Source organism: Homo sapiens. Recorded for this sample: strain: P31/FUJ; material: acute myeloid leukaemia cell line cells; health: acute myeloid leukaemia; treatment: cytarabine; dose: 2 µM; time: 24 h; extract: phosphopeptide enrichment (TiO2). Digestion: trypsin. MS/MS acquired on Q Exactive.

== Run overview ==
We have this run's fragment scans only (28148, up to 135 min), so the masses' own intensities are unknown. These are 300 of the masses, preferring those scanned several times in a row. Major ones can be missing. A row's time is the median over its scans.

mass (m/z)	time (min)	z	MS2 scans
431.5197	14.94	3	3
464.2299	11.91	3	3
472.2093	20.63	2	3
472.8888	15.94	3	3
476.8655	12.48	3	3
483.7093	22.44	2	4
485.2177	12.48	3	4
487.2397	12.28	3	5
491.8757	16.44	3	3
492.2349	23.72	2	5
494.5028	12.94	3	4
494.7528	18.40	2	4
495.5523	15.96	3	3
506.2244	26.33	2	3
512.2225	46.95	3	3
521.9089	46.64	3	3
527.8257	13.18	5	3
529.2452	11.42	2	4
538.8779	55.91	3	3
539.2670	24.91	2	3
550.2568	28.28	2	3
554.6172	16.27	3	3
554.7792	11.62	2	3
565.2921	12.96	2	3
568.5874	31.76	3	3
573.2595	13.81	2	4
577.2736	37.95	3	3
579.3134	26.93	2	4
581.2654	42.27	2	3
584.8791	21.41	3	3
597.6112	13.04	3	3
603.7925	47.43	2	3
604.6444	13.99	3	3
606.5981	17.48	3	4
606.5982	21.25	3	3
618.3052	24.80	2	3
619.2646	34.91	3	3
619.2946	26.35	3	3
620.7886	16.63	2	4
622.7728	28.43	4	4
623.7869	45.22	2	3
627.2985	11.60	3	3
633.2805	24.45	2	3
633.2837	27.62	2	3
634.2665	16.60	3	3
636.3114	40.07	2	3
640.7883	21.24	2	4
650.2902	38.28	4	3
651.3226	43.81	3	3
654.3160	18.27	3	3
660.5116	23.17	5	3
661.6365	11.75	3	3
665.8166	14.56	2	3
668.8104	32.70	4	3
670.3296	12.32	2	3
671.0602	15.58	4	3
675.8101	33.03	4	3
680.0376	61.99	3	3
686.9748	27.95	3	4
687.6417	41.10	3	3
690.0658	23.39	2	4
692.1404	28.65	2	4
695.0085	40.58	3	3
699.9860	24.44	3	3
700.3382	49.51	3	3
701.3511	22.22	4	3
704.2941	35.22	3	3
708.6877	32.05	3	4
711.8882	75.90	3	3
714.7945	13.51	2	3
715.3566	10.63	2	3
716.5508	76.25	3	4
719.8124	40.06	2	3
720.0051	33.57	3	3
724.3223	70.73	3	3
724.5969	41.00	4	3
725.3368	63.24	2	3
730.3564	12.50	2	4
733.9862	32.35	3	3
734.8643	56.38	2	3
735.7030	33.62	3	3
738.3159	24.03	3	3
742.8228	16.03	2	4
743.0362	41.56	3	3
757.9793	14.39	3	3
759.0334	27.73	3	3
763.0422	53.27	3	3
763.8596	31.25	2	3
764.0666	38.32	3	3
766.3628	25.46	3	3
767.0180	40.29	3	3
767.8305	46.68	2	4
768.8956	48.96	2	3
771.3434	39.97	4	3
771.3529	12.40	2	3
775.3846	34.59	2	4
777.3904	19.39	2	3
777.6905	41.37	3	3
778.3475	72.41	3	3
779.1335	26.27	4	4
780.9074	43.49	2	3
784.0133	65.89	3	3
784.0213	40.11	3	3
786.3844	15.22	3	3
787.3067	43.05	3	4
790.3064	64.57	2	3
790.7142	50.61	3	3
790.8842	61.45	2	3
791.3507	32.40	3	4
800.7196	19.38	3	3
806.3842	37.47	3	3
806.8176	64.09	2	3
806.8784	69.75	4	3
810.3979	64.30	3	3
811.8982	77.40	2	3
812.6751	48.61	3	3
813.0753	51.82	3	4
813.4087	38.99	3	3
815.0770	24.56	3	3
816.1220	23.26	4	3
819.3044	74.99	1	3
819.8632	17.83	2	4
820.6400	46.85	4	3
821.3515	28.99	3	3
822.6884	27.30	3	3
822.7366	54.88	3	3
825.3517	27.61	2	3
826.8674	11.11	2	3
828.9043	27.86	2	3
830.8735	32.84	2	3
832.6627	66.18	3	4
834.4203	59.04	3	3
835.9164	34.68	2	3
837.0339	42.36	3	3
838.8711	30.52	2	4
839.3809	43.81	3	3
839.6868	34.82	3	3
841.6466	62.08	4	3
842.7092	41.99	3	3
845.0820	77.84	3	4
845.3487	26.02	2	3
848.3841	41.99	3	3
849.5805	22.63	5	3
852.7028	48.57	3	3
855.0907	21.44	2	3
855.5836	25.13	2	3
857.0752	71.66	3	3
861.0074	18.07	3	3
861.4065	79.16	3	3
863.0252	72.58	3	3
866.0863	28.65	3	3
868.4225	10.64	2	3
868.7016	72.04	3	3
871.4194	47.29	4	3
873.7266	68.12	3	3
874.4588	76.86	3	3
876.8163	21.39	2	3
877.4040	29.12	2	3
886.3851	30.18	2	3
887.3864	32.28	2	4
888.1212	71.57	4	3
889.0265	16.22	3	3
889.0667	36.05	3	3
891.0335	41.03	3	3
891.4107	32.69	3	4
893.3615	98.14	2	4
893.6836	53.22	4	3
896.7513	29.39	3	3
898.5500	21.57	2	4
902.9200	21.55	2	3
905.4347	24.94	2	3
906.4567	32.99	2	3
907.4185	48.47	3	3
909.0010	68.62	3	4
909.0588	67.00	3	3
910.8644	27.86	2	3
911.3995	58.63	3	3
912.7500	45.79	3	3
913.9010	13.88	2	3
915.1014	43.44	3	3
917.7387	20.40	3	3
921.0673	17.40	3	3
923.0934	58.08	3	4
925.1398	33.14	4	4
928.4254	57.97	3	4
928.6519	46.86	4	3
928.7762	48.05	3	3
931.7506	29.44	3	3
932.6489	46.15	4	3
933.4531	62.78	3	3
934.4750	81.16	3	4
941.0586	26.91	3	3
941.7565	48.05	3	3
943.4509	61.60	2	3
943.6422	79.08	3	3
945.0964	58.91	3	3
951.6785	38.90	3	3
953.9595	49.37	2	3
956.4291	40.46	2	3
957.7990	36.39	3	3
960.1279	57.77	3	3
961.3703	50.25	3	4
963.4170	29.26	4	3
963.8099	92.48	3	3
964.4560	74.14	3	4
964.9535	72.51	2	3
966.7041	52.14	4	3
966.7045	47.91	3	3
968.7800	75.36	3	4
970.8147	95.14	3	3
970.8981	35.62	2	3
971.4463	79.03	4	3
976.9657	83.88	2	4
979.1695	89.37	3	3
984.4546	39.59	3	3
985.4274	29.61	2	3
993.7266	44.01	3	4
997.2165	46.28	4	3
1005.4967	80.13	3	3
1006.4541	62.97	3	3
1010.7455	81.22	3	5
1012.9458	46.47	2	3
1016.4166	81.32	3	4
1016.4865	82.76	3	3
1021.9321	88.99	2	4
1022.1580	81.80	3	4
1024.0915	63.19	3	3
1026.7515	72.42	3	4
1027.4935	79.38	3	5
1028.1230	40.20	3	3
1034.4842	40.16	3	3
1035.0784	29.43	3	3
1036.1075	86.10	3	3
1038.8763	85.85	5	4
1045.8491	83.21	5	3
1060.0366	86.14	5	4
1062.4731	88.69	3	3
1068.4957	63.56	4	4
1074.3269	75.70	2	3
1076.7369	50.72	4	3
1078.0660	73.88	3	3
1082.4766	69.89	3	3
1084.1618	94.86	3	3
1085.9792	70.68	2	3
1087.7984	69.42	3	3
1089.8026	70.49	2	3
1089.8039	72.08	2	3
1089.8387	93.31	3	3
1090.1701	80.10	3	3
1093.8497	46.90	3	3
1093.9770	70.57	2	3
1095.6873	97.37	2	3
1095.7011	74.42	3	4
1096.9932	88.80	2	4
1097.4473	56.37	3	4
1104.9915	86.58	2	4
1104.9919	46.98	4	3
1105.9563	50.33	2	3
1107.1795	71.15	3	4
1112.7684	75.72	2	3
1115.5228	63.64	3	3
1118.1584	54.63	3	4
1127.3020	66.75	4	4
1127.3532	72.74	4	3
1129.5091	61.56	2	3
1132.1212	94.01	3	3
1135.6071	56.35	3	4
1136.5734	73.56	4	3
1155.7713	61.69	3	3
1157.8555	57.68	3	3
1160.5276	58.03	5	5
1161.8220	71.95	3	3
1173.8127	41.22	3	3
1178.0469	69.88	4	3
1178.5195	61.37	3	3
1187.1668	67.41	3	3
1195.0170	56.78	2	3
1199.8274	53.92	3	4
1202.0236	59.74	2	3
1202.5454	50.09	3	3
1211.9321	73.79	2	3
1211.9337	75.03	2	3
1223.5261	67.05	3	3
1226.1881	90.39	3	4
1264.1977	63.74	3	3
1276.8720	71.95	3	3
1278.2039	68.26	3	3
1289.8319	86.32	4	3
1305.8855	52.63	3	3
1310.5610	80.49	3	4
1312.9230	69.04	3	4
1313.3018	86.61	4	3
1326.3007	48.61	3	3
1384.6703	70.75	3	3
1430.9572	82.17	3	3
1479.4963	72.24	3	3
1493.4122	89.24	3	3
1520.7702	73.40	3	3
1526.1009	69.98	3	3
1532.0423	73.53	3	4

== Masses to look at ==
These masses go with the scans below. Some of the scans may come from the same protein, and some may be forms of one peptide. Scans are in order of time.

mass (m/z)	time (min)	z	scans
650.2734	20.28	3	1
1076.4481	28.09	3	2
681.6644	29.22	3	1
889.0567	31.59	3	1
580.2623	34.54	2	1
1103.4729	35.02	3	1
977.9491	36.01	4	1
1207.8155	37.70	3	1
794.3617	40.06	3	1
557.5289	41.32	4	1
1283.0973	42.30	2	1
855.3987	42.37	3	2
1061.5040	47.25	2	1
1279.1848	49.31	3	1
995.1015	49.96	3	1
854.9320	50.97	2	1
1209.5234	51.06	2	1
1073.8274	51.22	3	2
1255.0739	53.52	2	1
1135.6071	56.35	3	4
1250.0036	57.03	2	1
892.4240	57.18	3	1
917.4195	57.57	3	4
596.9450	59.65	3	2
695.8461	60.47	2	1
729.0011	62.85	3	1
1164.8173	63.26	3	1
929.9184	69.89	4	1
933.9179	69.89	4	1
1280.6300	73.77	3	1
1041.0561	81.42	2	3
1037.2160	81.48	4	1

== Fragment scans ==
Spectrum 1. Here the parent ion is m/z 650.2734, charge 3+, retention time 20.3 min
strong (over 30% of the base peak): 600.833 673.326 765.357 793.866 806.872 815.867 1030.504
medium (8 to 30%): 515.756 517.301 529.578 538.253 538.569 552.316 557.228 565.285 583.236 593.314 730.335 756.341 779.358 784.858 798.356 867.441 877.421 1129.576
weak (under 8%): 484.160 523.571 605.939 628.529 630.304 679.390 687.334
Candidate: GYTS(+79.97)DSEVYTDHGRPGK
Confidence: likely, 75%
Alternative assignments: GYT(+79.97)SDSEVYTDHGRPGK (long shot, 10%)
The site of the modification is ambiguous.
Source protein: Golgi-specific brefeldin A-resistance guanine nucleotide exchange factor 1 (GBF1, Q92538)
Fragments explained for the first candidate:
y9: 1030.504
y14-H3PO4 2+: 765.357
y12 2+: 673.326
y15-H3PO4 2+: 815.867
y8: 867.441
y10 2+: 565.285
y9 2+: 515.756
y10: 1129.576

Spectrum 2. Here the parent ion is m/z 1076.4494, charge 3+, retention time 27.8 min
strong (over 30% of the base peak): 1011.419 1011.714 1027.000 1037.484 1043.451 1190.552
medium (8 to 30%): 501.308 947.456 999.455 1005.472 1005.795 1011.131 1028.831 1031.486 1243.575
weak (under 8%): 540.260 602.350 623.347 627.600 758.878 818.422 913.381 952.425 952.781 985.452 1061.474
Candidate: not identified

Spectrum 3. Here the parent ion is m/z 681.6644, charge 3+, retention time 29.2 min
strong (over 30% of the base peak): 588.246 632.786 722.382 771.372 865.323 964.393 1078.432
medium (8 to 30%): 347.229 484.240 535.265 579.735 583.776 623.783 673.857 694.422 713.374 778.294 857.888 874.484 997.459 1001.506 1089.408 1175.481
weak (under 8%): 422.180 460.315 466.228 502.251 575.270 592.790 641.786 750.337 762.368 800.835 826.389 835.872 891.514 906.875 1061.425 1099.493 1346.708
Candidate: TPTTTPPETQQS(+79.97)PHLSLK
Confidence: very likely, 85%
Source protein: Shugoshin 1 (SGO1, Q5FBB7)
Peaks accounted for:
y13-H3PO4 2+: 722.382
y13 2+: 771.372
y6: 694.422
y12-H3PO4 2+: 673.857
y3: 347.229
b5-H2O: 484.240
y13-H2O 2+: 762.368
y12-H3PO4: 1346.708
b5: 502.251
y4: 460.315

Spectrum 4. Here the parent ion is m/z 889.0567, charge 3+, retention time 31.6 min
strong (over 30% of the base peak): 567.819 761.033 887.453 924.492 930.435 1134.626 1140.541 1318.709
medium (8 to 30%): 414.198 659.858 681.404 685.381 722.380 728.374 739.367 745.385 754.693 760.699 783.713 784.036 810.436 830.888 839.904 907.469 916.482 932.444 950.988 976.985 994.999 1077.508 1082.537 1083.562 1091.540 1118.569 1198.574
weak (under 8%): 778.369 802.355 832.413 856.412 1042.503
Candidate: MSS(+79.97)PPSS(+79.97)PQKC(+57.02)PSPINEHNGLIK
Confidence: likely, 70%
Alternative assignments: MS(+79.97)SPPSS(+79.97)PQKC(+57.02)PSPINEHNGLIK (long shot, 15%)
The site of the modification is ambiguous.
Source protein: Fibronectin type-III domain-containing protein 3A (FNDC3A, Q9Y2H6)
Fragments explained for the first candidate:
y10: 1134.626
y12: 1318.709
y10 2+: 567.819
y8: 924.492
y20 2+: 1140.541
y20 3+ isotope: 761.033
y20-H3PO4 2+: 1091.540
y16 2+: 916.482
y12 2+: 659.858
y20 3+: 760.699
y6: 681.404
y17-H3PO4 2+: 950.988
y8-NH3: 907.469
y7: 810.436
parent-H3PO4 3+: 856.412

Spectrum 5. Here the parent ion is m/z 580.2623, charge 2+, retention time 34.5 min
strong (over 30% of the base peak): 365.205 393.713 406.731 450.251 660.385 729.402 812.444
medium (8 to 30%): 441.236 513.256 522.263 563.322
Candidate: SGSTS(+79.97)PLGFAR
Confidence: very likely, 90%
Source protein: Serine/threonine-protein kinase ULK1 (ULK1, O75385)
Peaks accounted for:
y6: 660.385
y4: 450.251
y7-H3PO4 2+: 365.205
y7-H3PO4: 729.402
y5: 563.322

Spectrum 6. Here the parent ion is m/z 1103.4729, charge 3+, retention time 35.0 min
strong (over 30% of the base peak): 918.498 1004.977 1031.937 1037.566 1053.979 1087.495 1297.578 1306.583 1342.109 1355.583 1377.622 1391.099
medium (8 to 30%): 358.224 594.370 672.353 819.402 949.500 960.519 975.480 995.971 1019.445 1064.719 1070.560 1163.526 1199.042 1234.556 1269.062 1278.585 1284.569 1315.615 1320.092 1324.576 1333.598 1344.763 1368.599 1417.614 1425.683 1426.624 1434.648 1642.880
Candidate: MLLAAGSAASGNNHRDDDTAS(+79.97)VTS(+79.97)LNSSATGR at M+1
Confidence: long shot, 10%
Alternative assignments: MLLAAGSAASGNNHRDDDTAS(+79.97)VTSLNSS(+79.97)ATGR at M+1 (long shot, 10%); MLLAAGSAASGNNHRDDDTAS(+79.97)VTSLNS(+79.97)SATGR at M+1 (long shot, 10%)
The site of the modification is ambiguous.
Source protein: Transcription initiation factor TFIID subunit 1 (TAF1, P21675), if the peptide is right
Fragments explained for the first candidate:
y27-H3PO4 2+: 1355.583
y28-H3PO4 2+: 1391.099
y29-H3PO4 2+: 1426.624
b14-NH3: 1278.585
y10-H3PO4: 975.480
b21-H3PO4 2+: 1019.445

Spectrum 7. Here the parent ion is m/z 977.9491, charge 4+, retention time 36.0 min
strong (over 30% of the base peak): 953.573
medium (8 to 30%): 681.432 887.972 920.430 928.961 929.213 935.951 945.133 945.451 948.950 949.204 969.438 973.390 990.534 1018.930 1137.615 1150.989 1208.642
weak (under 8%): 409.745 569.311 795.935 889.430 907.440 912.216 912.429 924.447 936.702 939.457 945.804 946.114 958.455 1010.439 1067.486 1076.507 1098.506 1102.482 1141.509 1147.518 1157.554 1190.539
Candidate: not identified

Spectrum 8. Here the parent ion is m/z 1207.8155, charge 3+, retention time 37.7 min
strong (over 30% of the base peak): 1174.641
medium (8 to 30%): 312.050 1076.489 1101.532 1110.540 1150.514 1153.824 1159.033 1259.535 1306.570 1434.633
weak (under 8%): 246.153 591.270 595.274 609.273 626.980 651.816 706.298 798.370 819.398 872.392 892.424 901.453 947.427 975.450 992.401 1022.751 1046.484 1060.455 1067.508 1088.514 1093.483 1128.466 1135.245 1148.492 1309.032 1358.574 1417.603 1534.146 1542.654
Candidate: NIDDAS(+79.97)QM(+15.99)DLFHRDSDDDQTEEQLDESEAR at M+1
Confidence: toss-up, 50%
Alternative assignments: NIDDASQM(+15.99)DLFHRDS(+79.97)DDDQTEEQLDESEAR at M+1 (long shot, 35%)
The site of the modification is ambiguous.
Source protein: Claspin (CLSPN, Q9HAW4)
Fragments explained for the first candidate:
y12: 1434.633
y21-NH3 2+: 1259.535
y11: 1306.570
y9: 1076.489
y5: 591.270
y8: 947.427
y12-NH3: 1417.603
y2: 246.153
y6: 706.298
y18-H2O 2+: 1060.455
y7: 819.398

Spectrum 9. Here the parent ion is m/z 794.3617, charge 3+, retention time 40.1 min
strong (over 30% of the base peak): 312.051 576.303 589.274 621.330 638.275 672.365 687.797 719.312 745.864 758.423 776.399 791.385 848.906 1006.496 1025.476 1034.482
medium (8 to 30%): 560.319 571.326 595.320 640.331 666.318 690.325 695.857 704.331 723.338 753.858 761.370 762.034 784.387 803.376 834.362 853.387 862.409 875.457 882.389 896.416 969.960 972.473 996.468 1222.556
Candidate: TIENQHS(+79.97)RNDVMVSEWLNK at M+1
Confidence: near certain, 99%
Source protein: Receptor-interacting serine/threonine-protein kinase 3 (RIPK3, Q9Y572)
Peaks accounted for:
y17-H3PO4 2+: 1034.482
y12 2+: 745.864
b10-H3PO4 2+: 589.274
y6: 776.399
y8: 1006.496
b11 2+: 687.797
y14-H3PO4 2+: 848.906
parent-H3PO4 3+: 761.370
y7: 875.457
y16-H3PO4 2+: 969.960
b13-H3PO4 2+: 753.858
b12-H3PO4 2+: 704.331
b6: 723.338
y4: 560.319

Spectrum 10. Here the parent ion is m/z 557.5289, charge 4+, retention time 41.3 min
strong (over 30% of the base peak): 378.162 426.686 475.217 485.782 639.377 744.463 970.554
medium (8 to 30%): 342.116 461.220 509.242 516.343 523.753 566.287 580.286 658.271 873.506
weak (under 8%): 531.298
Candidate: GPRT(+79.97)PS(+79.97)PPPPIPEDIALGKK
Confidence: very likely, 90%
Source protein: Zinc finger CCCH domain-containing protein 13 (ZC3H13, Q5T200)
Peaks accounted for:
y9: 970.554
b9-H3PO4 2+: 475.217
y9 2+: 485.782
y12 2+: 639.377
b7-H3PO4 2+: 378.162
y7: 744.463
y8: 873.506
b11-H3PO4 2+: 580.286
b6-H3PO4: 658.271

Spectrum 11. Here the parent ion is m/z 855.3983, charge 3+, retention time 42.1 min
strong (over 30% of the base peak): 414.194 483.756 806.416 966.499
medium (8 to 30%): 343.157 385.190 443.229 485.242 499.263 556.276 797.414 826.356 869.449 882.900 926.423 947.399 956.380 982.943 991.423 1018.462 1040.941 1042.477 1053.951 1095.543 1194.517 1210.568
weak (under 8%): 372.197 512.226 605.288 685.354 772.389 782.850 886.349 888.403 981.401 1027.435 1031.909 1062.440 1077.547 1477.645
Candidate: VAELALSLSSTS(+79.97)DDEPPSSVSHGAK
Confidence: long shot, 20%
Alternative assignments: VAELALSLSS(+79.97)TSDDEPPSSVSHGAK (long shot, 20%); VAELALS(+79.97)LSSTSDDEPPSSVSHGAK (long shot, 20%); VAELALSLS(+79.97)STSDDEPPSSVSHGAK (long shot, 15%)
The site of the modification is ambiguous.
Source protein: Cap-specific mRNA (nucleoside-2'-O-)-methyltransferase 1 (CMTR1, Q8N1G2), if the peptide is right
Fragments explained for the first candidate:
y10: 966.499
y10 2+: 483.756
y9: 869.449
y11: 1095.543
y5: 499.263
y12: 1210.568
y8: 772.389
y7: 685.354

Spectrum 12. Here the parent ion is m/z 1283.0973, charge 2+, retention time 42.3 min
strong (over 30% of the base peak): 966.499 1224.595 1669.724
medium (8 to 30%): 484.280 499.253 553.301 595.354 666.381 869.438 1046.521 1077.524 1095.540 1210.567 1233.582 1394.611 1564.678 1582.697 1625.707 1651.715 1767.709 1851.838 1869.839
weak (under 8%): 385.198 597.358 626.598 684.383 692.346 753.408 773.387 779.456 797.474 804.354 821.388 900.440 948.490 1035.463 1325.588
Candidate: VAELALSLSS(+79.97)TSDDEPPSSVSHGAK at M+1
Confidence: long shot, 30%
Alternative assignments: VAELALSLSSTS(+79.97)DDEPPSSVSHGAK at M+1 (long shot, 30%); VAELALSLSST(+79.97)SDDEPPSSVSHGAK at M+1 (long shot, 20%); VAELALSLS(+79.97)STSDDEPPSSVSHGAK at M+1 (long shot, 10%)
The site of the modification is ambiguous.
Source protein: Cap-specific mRNA (nucleoside-2'-O-)-methyltransferase 1 (CMTR1, Q8N1G2)
Fragments explained for the first candidate:
y10: 966.499
y17-H3PO4: 1669.724
y19-H3PO4: 1869.839
y16-H3PO4: 1582.697
y11: 1095.540
parent-H3PO4 2+: 1233.582
y12: 1210.567
b7-H2O: 666.381
y17: 1767.709
b5: 484.280
y11-H2O: 1077.524
y5: 499.253
y9: 869.438
y14-H2O: 1394.611
b6: 597.358
y10-H2O: 948.490
b7: 684.383
y13: 1325.588
b8-H2O: 779.456
b8: 797.474

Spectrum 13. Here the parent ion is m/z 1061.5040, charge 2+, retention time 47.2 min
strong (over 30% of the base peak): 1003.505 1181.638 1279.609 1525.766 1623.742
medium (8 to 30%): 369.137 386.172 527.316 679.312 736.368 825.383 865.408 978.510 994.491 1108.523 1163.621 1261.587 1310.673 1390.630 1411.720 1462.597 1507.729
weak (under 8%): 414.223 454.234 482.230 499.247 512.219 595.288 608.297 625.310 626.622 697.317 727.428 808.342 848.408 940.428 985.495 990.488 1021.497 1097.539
Candidate: QEQINTEPLEDTVLS(+79.97)PTK
Confidence: likely, 75%
Alternative assignments: QEQINTEPLEDTVLSPT(+79.97)K (long shot, 20%)
The site of the modification is ambiguous.
Source protein: DNA-directed RNA polymerase I subunit RPA34 (POLR1G, O15446)
Fragments explained for the first candidate:
y11-H3PO4: 1181.638
y11: 1279.609
y14-H3PO4: 1525.766
y14: 1623.742
b3-NH3: 369.137
y13-H3PO4: 1411.720
b3: 386.172
y12-H3PO4: 1310.673
y12-H2O: 1390.630
y5-H3PO4: 527.316
y11-H2O: 1261.587
b4-NH3: 482.230
b8: 940.428
b6-NH3: 697.317
b4: 499.247
b5-H2O: 595.288
y7-H3PO4: 727.428

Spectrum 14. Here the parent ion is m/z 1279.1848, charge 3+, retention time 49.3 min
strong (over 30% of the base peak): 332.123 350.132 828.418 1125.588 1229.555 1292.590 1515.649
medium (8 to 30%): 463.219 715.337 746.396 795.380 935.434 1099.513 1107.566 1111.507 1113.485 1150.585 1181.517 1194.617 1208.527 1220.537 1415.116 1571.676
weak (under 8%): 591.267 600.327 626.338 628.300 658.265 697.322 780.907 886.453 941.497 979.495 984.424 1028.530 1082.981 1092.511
Candidate: DSFIENSSSNC(+57.02)TSGSS(+79.97)KPNS(+79.97)PSIS(+79.97)PSILSNTEHK
Confidence: long shot, 25%
Alternative assignments: DSFIENS(+79.97)SSNC(+57.02)TSGSSKPNS(+79.97)PSIS(+79.97)PSILSNTEHK (long shot, 10%); DSFIENSS(+79.97)SNC(+57.02)TSGSSKPNS(+79.97)PSIS(+79.97)PSILSNTEHK (long shot, 10%); DSFIENSSS(+79.97)NC(+57.02)TSGSSKPNS(+79.97)PSIS(+79.97)PSILSNTEHK (long shot, 10%)
The site of the modification is ambiguous.
Source protein: Ataxin-2 (ATXN2, Q99700), if the peptide is right
Fragments explained for the first candidate:
y10: 1125.588
b3-H2O: 332.123
y7: 828.418
y11: 1292.590
b3: 350.132
y11-H3PO4: 1194.617
y6: 715.337
y14-H3PO4 2+: 746.396
y14 2+: 795.380
y10-H2O: 1107.566
y17-H3PO4 2+: 935.434
b4: 463.219
y8: 941.497
y19-H3PO4 2+: 1082.981
y9: 1028.530
y5: 628.300
y17 2+: 984.424
y6-H2O: 697.322

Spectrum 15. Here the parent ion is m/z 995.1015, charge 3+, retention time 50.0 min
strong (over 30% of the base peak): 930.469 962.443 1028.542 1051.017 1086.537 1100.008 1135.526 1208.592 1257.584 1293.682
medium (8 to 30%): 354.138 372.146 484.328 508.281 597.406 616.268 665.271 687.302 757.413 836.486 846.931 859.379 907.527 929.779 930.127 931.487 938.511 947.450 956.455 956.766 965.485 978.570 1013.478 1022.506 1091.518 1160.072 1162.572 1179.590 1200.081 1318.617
Candidate: TGSGS(+79.97)PFAGNS(+79.97)PAREGEQDAASLKDVFK
Confidence: toss-up, 55%
Alternative assignments: TGS(+79.97)GSPFAGNS(+79.97)PAREGEQDAASLKDVFK (long shot, 25%); T(+79.97)GSGSPFAGNS(+79.97)PAREGEQDAASLKDVFK (long shot, 10%)
The site of the modification is ambiguous.
Source protein: Zinc finger CCCH domain-containing protein 4 (ZC3H4, Q9UPT8)
Fragments explained for the first candidate:
y23-H3PO4 2+: 1208.592
y20-H3PO4 2+: 1051.017
y21-H3PO4 2+: 1086.537
y20 2+: 1100.008
y23 2+: 1257.584
y21 2+: 1135.526
parent-H3PO4 3+: 962.443
y22-H3PO4 2+: 1160.072
y19-H3PO4 2+: 1022.506
y9: 978.570
b8-H3PO4: 687.302
b5-H3PO4: 372.146
y4: 508.281
b7-H3PO4: 616.268
y18-H3PO4 2+: 965.485
y8: 907.527
y7: 836.486
y15 2+: 846.931

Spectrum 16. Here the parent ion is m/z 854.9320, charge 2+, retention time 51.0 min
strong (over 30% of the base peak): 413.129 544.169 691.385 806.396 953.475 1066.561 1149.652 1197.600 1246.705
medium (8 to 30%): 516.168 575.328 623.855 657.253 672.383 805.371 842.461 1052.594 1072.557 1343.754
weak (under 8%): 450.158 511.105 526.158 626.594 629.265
Candidate: T(+79.97)PSPPPPIPEDIALGK
Confidence: likely, 70%
Alternative assignments: TPS(+79.97)PPPPIPEDIALGK (long shot, 20%)
The site of the modification is ambiguous.
Source protein: Zinc finger CCCH domain-containing protein 13 (ZC3H13, Q5T200)
Fragments explained for the first candidate:
y11: 1149.652
y12: 1246.705
y13 2+: 672.383
y13: 1343.754
y8: 842.461
y12 2+: 623.855
y11 2+: 575.328
y10: 1052.594

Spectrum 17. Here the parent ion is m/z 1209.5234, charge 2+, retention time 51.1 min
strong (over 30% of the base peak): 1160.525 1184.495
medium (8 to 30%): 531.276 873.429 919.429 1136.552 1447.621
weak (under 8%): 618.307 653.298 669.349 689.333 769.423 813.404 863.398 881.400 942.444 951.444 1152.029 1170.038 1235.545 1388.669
Candidate: SSEFEDFWRPPS(+79.97)PSASPASEK
Confidence: very likely, 90%
Source protein: Zinc finger protein Gfi-1 (GFI1, Q99684)
Peaks accounted for:
parent-H3PO4 2+: 1160.525
b9: 1184.495
b12-H3PO4: 1447.621
y9: 873.429
y5: 531.276
y12-H3PO4: 1136.552
y6: 618.307
y15-H3PO4 2+: 813.404
y10-H3PO4: 942.444

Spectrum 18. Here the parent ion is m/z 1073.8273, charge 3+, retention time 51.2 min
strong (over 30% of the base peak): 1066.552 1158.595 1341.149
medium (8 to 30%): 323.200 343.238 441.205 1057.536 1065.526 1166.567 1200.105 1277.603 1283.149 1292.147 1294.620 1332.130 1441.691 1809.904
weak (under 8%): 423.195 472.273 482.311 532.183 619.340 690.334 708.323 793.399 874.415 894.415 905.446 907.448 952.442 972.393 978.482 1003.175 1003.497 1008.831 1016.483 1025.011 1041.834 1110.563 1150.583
Candidate: GS(+79.97)VSQPST(+79.97)PSPPKPTGIFQTSANSSFEPVK
Confidence: likely, 65%
Alternative assignments: GSVS(+79.97)QPST(+79.97)PSPPKPTGIFQTSANSSFEPVK (long shot, 25%)
The site of the modification is ambiguous.
Source protein: Protein transport protein Sec16A (SEC16A, O15027)
Fragments explained for the first candidate:
y20 2+: 1066.552
y22 2+: 1158.595
y25 2+: 1341.149
y11: 1166.567
y23-H3PO4 2+: 1200.105
y17: 1809.904
y13: 1441.691
y25-H3PO4 2+: 1292.147
y10: 1065.526
y12: 1294.620
b5-H3PO4: 441.205
y12-NH3: 1277.603
y3: 343.238
y25-H2O 2+: 1332.130
y20-H2O 2+: 1057.536
y9: 978.482
y8: 907.448
y17 2+: 905.446
y7: 793.399
y5: 619.340
y4: 472.273

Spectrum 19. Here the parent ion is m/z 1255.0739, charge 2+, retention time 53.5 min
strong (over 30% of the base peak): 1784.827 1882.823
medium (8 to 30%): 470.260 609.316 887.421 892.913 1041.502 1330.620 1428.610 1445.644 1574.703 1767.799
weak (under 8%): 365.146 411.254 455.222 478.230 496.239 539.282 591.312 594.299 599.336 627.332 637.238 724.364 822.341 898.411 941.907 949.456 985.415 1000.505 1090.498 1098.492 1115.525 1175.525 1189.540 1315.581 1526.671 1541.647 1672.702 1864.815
Candidate: LSEPSLPIEDSQDLYNAS(+79.97)PEPK
Confidence: near certain, 99%
Source protein: Claspin (CLSPN, Q9HAW4)
Peaks accounted for:
b16-NH3: 1784.827
y16: 1882.823
y14-H3PO4: 1574.703
y19-H3PO4 2+: 1041.502
y16-H3PO4 2+: 892.913
b6-H2O: 609.316
y12: 1428.610
y12-H3PO4: 1330.620
y13-H3PO4: 1445.644
y4: 470.260
y8-H3PO4: 887.421
y9: 1098.492
b5-H2O: 496.239
y16-H2O: 1864.815
b6: 627.332
y7-H3PO4: 724.364
y17-H3PO4 2+: 949.456
y16 2+: 941.907
y14: 1672.702
y9-H3PO4: 1000.505
y8: 985.415
y10-H3PO4: 1115.525
y21-H2O 2+: 1189.540
y7: 822.341
y19 2+: 1090.498
y5-H3PO4: 539.282

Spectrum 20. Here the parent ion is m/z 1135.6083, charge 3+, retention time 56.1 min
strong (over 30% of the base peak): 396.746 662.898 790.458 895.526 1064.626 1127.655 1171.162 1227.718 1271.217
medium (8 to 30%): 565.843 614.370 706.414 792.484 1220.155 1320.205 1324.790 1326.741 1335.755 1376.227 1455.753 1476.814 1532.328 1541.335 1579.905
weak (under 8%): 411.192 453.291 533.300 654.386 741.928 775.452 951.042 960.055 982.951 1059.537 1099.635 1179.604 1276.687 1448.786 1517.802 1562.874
Candidate: ILEGPQQSLSGS(+79.97)PLQPIPASPPPQIPPGLRPR
Confidence: very likely, 90%
Source protein: DNA-directed RNA polymerase I subunit RPA34 (POLR1G, O15446)
Peaks accounted for:
y15 2+: 790.458
y25-H3PO4 2+: 1271.217
y20 2+: 1064.626
y12 2+: 662.898
y17 2+: 895.526
y23-H3PO4 2+: 1171.162
y11: 1227.718
y7 2+: 396.746
y22-H3PO4 2+: 1127.655
y7: 792.484
y25 2+: 1320.205
y12: 1324.790
y23 2+: 1220.155
y11 2+: 614.370
y15: 1579.905
y13 2+: 706.414
y10 2+: 565.843
b15-H3PO4: 1517.802
y24 2+: 1276.687
y15-NH3: 1562.874
y18-NH3 2+: 951.042
b12-H3PO4: 1179.604
y8 2+: 453.291
y7-NH3: 775.452
y12-NH3 2+: 654.386
y14 2+: 741.928

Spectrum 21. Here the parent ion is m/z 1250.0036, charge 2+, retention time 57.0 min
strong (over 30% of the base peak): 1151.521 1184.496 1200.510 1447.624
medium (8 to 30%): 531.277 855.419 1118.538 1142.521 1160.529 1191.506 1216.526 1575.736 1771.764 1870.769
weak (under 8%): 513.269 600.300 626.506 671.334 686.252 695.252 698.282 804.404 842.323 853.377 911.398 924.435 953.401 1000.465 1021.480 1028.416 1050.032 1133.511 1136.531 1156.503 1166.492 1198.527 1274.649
Candidate: SSEFEDFWRPPS(+79.97)PSAS(+79.97)PASEK at M+1
Confidence: very likely, 85%
Source protein: Zinc finger protein Gfi-1 (GFI1, Q99684)
Peaks accounted for:
b9: 1184.496
parent-H3PO4 2+: 1200.510
b12-H3PO4: 1447.624
y5: 531.277
y12-H3PO4: 1216.526
y9-H3PO4: 855.419
y9: 953.401
b9-H2O: 1166.492
a9: 1156.503
y7-H3PO4: 671.334
y15-H3PO4 2+: 853.377
b8: 1028.416
y6-H3PO4: 600.300
y5-H2O: 513.269
b7: 842.323
b6: 695.252
y6: 698.282

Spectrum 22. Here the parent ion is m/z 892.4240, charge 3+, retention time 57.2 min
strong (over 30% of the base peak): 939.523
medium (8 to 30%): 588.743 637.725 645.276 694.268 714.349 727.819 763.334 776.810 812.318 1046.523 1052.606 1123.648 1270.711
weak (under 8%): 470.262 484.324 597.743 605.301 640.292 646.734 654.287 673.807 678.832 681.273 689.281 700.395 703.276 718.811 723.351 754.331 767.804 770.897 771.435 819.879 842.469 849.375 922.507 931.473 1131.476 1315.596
Candidate: RRGS(+79.97)SGS(+79.97)VDETLFALPAASEPVIR
Confidence: long shot, 30%
Alternative assignments: RRGSS(+79.97)GS(+79.97)VDETLFALPAASEPVIR (long shot, 25%); RRGS(+79.97)S(+79.97)GSVDETLFALPAASEPVIR (long shot, 15%); RRGS(+79.97)SGSVDET(+79.97)LFALPAASEPVIR (long shot, 5%)
The site of the modification is ambiguous.
Source protein: Reticulon-4 (RTN4, Q9NQC3), if the peptide is right
Fragments explained for the first candidate:
y9: 939.523
b14-H3PO4 2+: 763.334
b11-H2O 2+: 637.725
y12: 1270.711
b13-H3PO4 2+: 727.819
y11: 1123.648
b12-H2O 2+: 694.268
b13 2+: 776.810
y10: 1052.606
y7: 771.435
b12-H3PO4 2+: 654.287
y9 2+: 470.262
b12 2+: 703.276
b11 2+: 646.734
y8: 842.469
b15-H3PO4 2+: 819.879
y4: 484.324
b11-H3PO4 2+: 597.743
y6: 700.395
b8-H3PO4: 849.375
b13-H2O 2+: 767.804
b6: 681.273

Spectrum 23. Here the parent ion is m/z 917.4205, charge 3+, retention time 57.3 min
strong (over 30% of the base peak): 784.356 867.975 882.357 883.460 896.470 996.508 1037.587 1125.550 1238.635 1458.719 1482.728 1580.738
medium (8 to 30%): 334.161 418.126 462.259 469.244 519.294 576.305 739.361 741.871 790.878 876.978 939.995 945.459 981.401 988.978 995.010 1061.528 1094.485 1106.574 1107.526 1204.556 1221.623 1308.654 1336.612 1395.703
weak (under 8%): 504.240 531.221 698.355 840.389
Candidate: (+42.01)-MEDLDQSPLVSSSDS(+79.97)PPRPQPAFK
Confidence: likely, 75%
Alternative assignments: (+42.01)-MEDLDQSPLVSSS(+79.97)DSPPRPQPAFK (long shot, 10%)
The site of the modification is ambiguous.
Source protein: Reticulon-4 (RTN4, Q9NQC3)
Fragments explained for the first candidate:
y9: 1037.587
y14-H3PO4: 1482.728
y17-H3PO4 2+: 896.470
b3: 418.126
y14-H3PO4 2+: 741.871
y17 2+: 945.459
y18-H3PO4 2+: 939.995
y13-H3PO4: 1395.703
y9 2+: 519.294
y8-NH3 2+: 462.259
y11-H3PO4: 1221.623
y18 2+: 988.978
y12-H3PO4: 1308.654
y20-H3PO4 2+: 1061.528
y13-H3PO4 2+: 698.355
y15 2+: 840.389

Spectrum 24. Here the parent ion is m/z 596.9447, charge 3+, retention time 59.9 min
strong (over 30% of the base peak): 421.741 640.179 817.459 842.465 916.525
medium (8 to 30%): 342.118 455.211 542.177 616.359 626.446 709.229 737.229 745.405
Candidate: T(+79.97)PS(+79.97)PPPPIPEDIALGK
Confidence: very likely, 90%
Source protein: Zinc finger CCCH domain-containing protein 13 (ZC3H13, Q5T200)
Peaks accounted for:
y8: 842.465
b5: 640.179
y8 2+: 421.741
b6: 737.229
y6: 616.359
int(IPED): 455.211
y7: 745.405

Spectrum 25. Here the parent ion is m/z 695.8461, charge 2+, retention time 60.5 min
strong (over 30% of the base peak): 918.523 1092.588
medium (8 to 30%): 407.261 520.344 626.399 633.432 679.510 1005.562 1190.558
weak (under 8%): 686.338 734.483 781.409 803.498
Candidate: SLSSDS(+79.97)TLLLFK
Confidence: very likely, 85%
Alternative assignments: SLSSDST(+79.97)LLLFK (long shot, 5%); SLSS(+79.97)DSTLLLFK (long shot, 5%)
The site of the modification is ambiguous.
Source protein: Claspin (CLSPN, Q9HAW4)
Fragments explained for the first candidate:
y10-H3PO4: 1092.588
y8-H3PO4: 918.523
y3: 407.261
y10: 1190.558
y4: 520.344
y5: 633.432
y7-H3PO4: 803.498

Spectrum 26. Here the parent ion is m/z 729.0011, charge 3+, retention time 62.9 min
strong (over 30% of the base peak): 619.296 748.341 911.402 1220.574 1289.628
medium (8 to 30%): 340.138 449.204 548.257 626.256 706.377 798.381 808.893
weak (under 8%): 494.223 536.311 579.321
Candidate: EVELPTEPS(+79.97)LVYEAVC(+57.02)NR
Confidence: very likely, 90%
Source protein: Receptor-interacting serine/threonine-protein kinase 3 (RIPK3, Q9Y572)
Peaks accounted for:
y7: 911.402
y11-H3PO4: 1289.628
y5: 619.296
y6: 748.341
y4: 548.257
y14-H3PO4 2+: 808.893
b7: 798.381

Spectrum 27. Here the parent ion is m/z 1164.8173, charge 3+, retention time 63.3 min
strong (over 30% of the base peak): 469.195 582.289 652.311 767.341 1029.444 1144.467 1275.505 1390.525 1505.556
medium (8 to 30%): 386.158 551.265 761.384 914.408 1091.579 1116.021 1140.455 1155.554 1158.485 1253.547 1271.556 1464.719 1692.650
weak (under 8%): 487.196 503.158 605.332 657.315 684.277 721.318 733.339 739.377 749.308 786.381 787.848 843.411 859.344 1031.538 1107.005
Candidate: KLEFSSS(+79.97)PDSLSTINDWDDMDDFDTSETSK
Confidence: likely, 65%
Alternative assignments: KLEFSS(+79.97)SPDSLSTINDWDDMDDFDTSETSK (long shot, 15%); KLEFS(+79.97)SSPDSLSTINDWDDMDDFDTSETSK (long shot, 10%)
The site of the modification is ambiguous.
Source protein: RecQ-like DNA helicase BLM (BLM, P54132)
Fragments explained for the first candidate:
y13: 1505.556
y12: 1390.525
y10: 1144.467
y9: 1029.444
y11: 1275.505
y7: 767.341
y6: 652.311
y8: 914.408
y5: 551.265
b11-H2O: 1253.547
b7-H3PO4: 761.384
b11: 1271.556
b10-H2O: 1140.455
b10: 1158.485
b5: 605.332
b7: 859.344
b13-H2O 2+: 721.318

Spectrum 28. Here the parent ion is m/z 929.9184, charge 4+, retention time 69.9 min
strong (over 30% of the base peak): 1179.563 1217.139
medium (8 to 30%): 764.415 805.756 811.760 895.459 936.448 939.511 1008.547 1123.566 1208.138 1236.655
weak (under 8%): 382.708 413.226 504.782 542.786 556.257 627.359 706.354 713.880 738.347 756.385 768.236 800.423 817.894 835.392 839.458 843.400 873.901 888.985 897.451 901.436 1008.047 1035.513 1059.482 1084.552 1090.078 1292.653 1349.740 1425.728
Candidate: GGQS(+79.97)DDDEDEGVPASYHTVSLQLLDLMHTLHTR
Confidence: very likely, 85%
Alternative assignments: GGQSDDDEDEGVPAS(+79.97)YHTVSLQLLDLMHTLHTR (long shot, 5%)
The site of the modification is ambiguous.
Source protein: a variant or close relative of Golgi-specific brefeldin A-resistance guanine nucleotide exchange factor 1 (GBF1, Q92538)
Fragments explained for the first candidate:
y21 2+: 1217.139
y21 3+: 811.760
y9: 1123.566
y8: 1008.547
y21-H2O 2+: 1208.138
y16 2+: 939.511
y6: 764.415
y7: 895.459
y10: 1236.655
y17 2+: 1008.047
y5: 627.359
y15 2+: 888.985
y11: 1349.740
y14 2+: 839.458
y6 2+: 382.708
y3: 413.226
y8 2+: 504.782

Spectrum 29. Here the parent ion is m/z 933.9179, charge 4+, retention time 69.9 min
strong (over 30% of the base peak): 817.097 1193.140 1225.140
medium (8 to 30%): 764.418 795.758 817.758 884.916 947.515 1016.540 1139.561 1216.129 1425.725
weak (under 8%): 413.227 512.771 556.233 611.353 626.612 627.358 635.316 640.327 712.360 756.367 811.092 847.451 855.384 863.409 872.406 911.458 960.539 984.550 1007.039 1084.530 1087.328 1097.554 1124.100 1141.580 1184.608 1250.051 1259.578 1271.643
Against scan 28, this peptide measures about 16.00 Da heavier. The peaks in common include that scan's y3, y5 and y6. Moved by the same mass, divided by the ion's charge: scan 28's y7 to 911.458, y8 2+ to 512.771, y9 to 1139.561, y14 2+ to 847.451, y16 2+ to 947.515.
Candidate: GGQS(+79.97)DDDEDEGVPASYHTVSLQLLDLM(+15.99)HTLHTR
Confidence: likely, 80%
Alternative assignments: GGQSDDDEDEGVPAS(+79.97)YHTVSLQLLDLM(+15.99)HTLHTR (long shot, 5%)
The site of the modification is ambiguous.
Source protein: a variant or close relative of Golgi-specific brefeldin A-resistance guanine nucleotide exchange factor 1 (GBF1, Q92538)
Fragments explained for the first candidate:
y21 2+: 1225.140
y21-CH4SO 2+: 1193.140
y21 3+: 817.097
y21-H2O 2+: 1216.129
y6: 764.418
y16 2+: 947.515
y9: 1139.561
y14 2+: 847.451
y7: 911.458
y3: 413.227
y5: 627.358
y8 2+: 512.771
y8-CH4SO: 960.539
y17-H2O 2+: 1007.039

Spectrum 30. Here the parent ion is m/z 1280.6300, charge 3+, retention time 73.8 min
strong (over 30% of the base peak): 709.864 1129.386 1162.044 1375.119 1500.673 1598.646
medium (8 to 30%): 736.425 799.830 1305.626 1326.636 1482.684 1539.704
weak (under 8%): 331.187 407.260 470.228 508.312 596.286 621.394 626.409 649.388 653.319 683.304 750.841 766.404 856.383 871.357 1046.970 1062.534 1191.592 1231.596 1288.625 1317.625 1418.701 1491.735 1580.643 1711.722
Candidate: LLEPPVLTLDPNDENLILEIPDEKEEATSNS(+79.97)PSK
Confidence: toss-up, 40%
Alternative assignments: LLEPPVLTLDPNDENLILEIPDEKEEATSNSPS(+79.97)K (long shot, 10%); LLEPPVLTLDPNDENLILEIPDEKEEATS(+79.97)NSPSK (long shot, 5%)
The site of the modification is ambiguous.
Source protein: Transcription initiation factor TFIID subunit 1 (TAF1, P21675), if the peptide is right
Fragments explained for the first candidate:
y14: 1598.646
y14-H3PO4: 1500.673
y24 2+: 1375.119
y27 2+: 1539.704
y14 2+: 799.830
y15: 1711.722
y14-H3PO4 2+: 750.841
b6: 649.388
y14-H2O: 1580.643
int(PPVL): 407.260
y15 2+: 856.383
a6: 621.394
y8: 871.357
int(PPVLT): 508.312

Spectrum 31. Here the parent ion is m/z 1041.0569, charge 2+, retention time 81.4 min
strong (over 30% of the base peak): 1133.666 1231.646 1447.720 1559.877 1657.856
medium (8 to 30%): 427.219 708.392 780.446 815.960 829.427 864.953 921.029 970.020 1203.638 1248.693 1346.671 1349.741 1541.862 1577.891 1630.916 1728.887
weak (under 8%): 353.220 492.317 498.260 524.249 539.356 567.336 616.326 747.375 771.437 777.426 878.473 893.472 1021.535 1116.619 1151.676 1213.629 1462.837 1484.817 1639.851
Candidate: ALPAAFHTWNRLWRWR
Confidence: likely, 65%
Source protein: Protein SFI1 homolog (SFI1, A8K8P3), if the peptide is right
Peaks accounted for:
y11: 1657.856
y11 2+: 829.427
b7: 708.392
y12: 1728.887
y12 2+: 864.953
b4: 353.220
y11-H2O: 1639.851
b9 2+: 498.260
y10-NH3 2+: 747.375

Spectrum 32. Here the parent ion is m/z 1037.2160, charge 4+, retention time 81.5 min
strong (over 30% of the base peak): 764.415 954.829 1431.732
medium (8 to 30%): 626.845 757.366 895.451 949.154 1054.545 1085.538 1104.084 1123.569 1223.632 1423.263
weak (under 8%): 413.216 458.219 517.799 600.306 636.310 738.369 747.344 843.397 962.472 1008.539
Candidate: GGQS(+79.97)DDDEDEGVPASYHTVSLQVSQDLLDLMHTLHTR
Confidence: toss-up, 50%
Source protein: Golgi-specific brefeldin A-resistance guanine nucleotide exchange factor 1 (GBF1, Q92538), if the peptide is right
Peaks accounted for:
y25 2+: 1431.732
y25 3+: 954.829
y6: 764.415
y7: 895.451
y9: 1123.569
y8: 1008.539

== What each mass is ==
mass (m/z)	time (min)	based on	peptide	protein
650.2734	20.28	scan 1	GYTS(+79.97)DSEVYTDHGRPGK (site uncertain)	GBF1
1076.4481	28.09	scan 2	unknown	-
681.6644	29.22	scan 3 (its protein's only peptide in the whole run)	TPTTTPPETQQS(+79.97)PHLSLK	SGO1 (rests on one peptide)
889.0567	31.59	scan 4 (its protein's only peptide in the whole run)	MSS(+79.97)PPSS(+79.97)PQKC(+57.02)PSPINEHNGLIK (site uncertain)	FNDC3A (rests on one peptide)
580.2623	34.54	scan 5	SGSTS(+79.97)PLGFAR	ULK1
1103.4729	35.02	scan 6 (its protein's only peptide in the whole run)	MLLAAGSAASGNNHRDDDTAS(+79.97)VTS(+79.97)LNSSATGR at M+1 (only a guess)	TAF1, if the peptide is right (rests on one peptide)
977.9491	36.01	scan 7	unknown	-
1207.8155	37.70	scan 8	NIDDAS(+79.97)QM(+15.99)DLFHRDSDDDQTEEQLDESEAR at M+1 (site uncertain)	CLSPN
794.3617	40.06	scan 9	TIENQHS(+79.97)RNDVMVSEWLNK at M+1	RIPK3
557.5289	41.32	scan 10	GPRT(+79.97)PS(+79.97)PPPPIPEDIALGKK	ZC3H13
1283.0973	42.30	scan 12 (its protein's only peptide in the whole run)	VAELALSLSS(+79.97)TSDDEPPSSVSHGAK at M+1 (site uncertain)	CMTR1 (rests on one peptide)
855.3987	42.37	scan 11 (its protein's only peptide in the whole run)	VAELALSLSSTS(+79.97)DDEPPSSVSHGAK (only a guess)	CMTR1, if the peptide is right (rests on one peptide)
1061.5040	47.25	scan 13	QEQINTEPLEDTVLS(+79.97)PTK (site uncertain)	POLR1G
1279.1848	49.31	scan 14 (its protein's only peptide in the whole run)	DSFIENSSSNC(+57.02)TSGSS(+79.97)KPNS(+79.97)PSIS(+79.97)PSILSNTEHK (only a guess)	ATXN2, if the peptide is right (rests on one peptide)
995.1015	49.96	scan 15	TGSGS(+79.97)PFAGNS(+79.97)PAREGEQDAASLKDVFK (site uncertain)	ZC3H4
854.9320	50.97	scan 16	T(+79.97)PSPPPPIPEDIALGK (site uncertain)	ZC3H13
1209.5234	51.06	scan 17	SSEFEDFWRPPS(+79.97)PSASPASEK	GFI1
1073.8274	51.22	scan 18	GS(+79.97)VSQPST(+79.97)PSPPKPTGIFQTSANSSFEPVK (site uncertain)	SEC16A
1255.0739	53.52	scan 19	LSEPSLPIEDSQDLYNAS(+79.97)PEPK	CLSPN
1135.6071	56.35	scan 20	ILEGPQQSLSGS(+79.97)PLQPIPASPPPQIPPGLRPR	POLR1G
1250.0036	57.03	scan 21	SSEFEDFWRPPS(+79.97)PSAS(+79.97)PASEK at M+1	GFI1
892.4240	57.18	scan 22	RRGS(+79.97)SGS(+79.97)VDETLFALPAASEPVIR (only a guess)	RTN4, if the peptide is right
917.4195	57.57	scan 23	(+42.01)-MEDLDQSPLVSSSDS(+79.97)PPRPQPAFK (site uncertain)	RTN4
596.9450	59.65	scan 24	T(+79.97)PS(+79.97)PPPPIPEDIALGK	ZC3H13
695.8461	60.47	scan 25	SLSSDS(+79.97)TLLLFK (site uncertain)	CLSPN
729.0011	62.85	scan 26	EVELPTEPS(+79.97)LVYEAVC(+57.02)NR	RIPK3
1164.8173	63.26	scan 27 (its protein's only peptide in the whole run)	KLEFSSS(+79.97)PDSLSTINDWDDMDDFDTSETSK (site uncertain)	BLM (rests on one peptide)
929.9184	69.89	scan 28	GGQS(+79.97)DDDEDEGVPASYHTVSLQLLDLMHTLHTR (site uncertain)	a variant or close relative of GBF1
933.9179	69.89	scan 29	GGQS(+79.97)DDDEDEGVPASYHTVSLQLLDLM(+15.99)HTLHTR (site uncertain)	a variant or close relative of GBF1
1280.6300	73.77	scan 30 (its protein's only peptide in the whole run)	LLEPPVLTLDPNDENLILEIPDEKEEATSNS(+79.97)PSK (only a guess)	TAF1, if the peptide is right (rests on one peptide)
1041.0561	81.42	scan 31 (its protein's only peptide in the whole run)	ALPAAFHTWNRLWRWR (uncertain)	SFI1, if the peptide is right (rests on one peptide)
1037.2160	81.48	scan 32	GGQS(+79.97)DDDEDEGVPASYHTVSLQVSQDLLDLMHTLHTR (uncertain)	GBF1, if the peptide is right

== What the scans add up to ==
- Scans 1, 28 and 29: 2 peptides of Golgi-specific brefeldin A-resistance guanine nucleotide exchange factor 1 (GBF1, Q92538) or of its close relatives. Scan 32 may belong here too.
- Scans 8, 19 and 25: 3 peptides of Claspin (CLSPN, Q9HAW4). These scans cover residues 718-729, 829-850 and 1142-1171 of its 1339 residues.
- Scans 9 and 26: 2 peptides of Receptor-interacting serine/threonine-protein kinase 3 (RIPK3, Q9Y572). These scans cover residues 219-236 and 333-351 of its 518 residues.
- Scans 10, 16 and 24: 2 peptides of Zinc finger CCCH domain-containing protein 13 (ZC3H13, Q5T200). These scans cover residues 260-279 of its 1668 residues.
- Scans 13 and 20: 2 peptides of DNA-directed RNA polymerase I subunit RPA34 (POLR1G, O15446). These scans cover residues 117-148 and 271-288 of its 510 residues.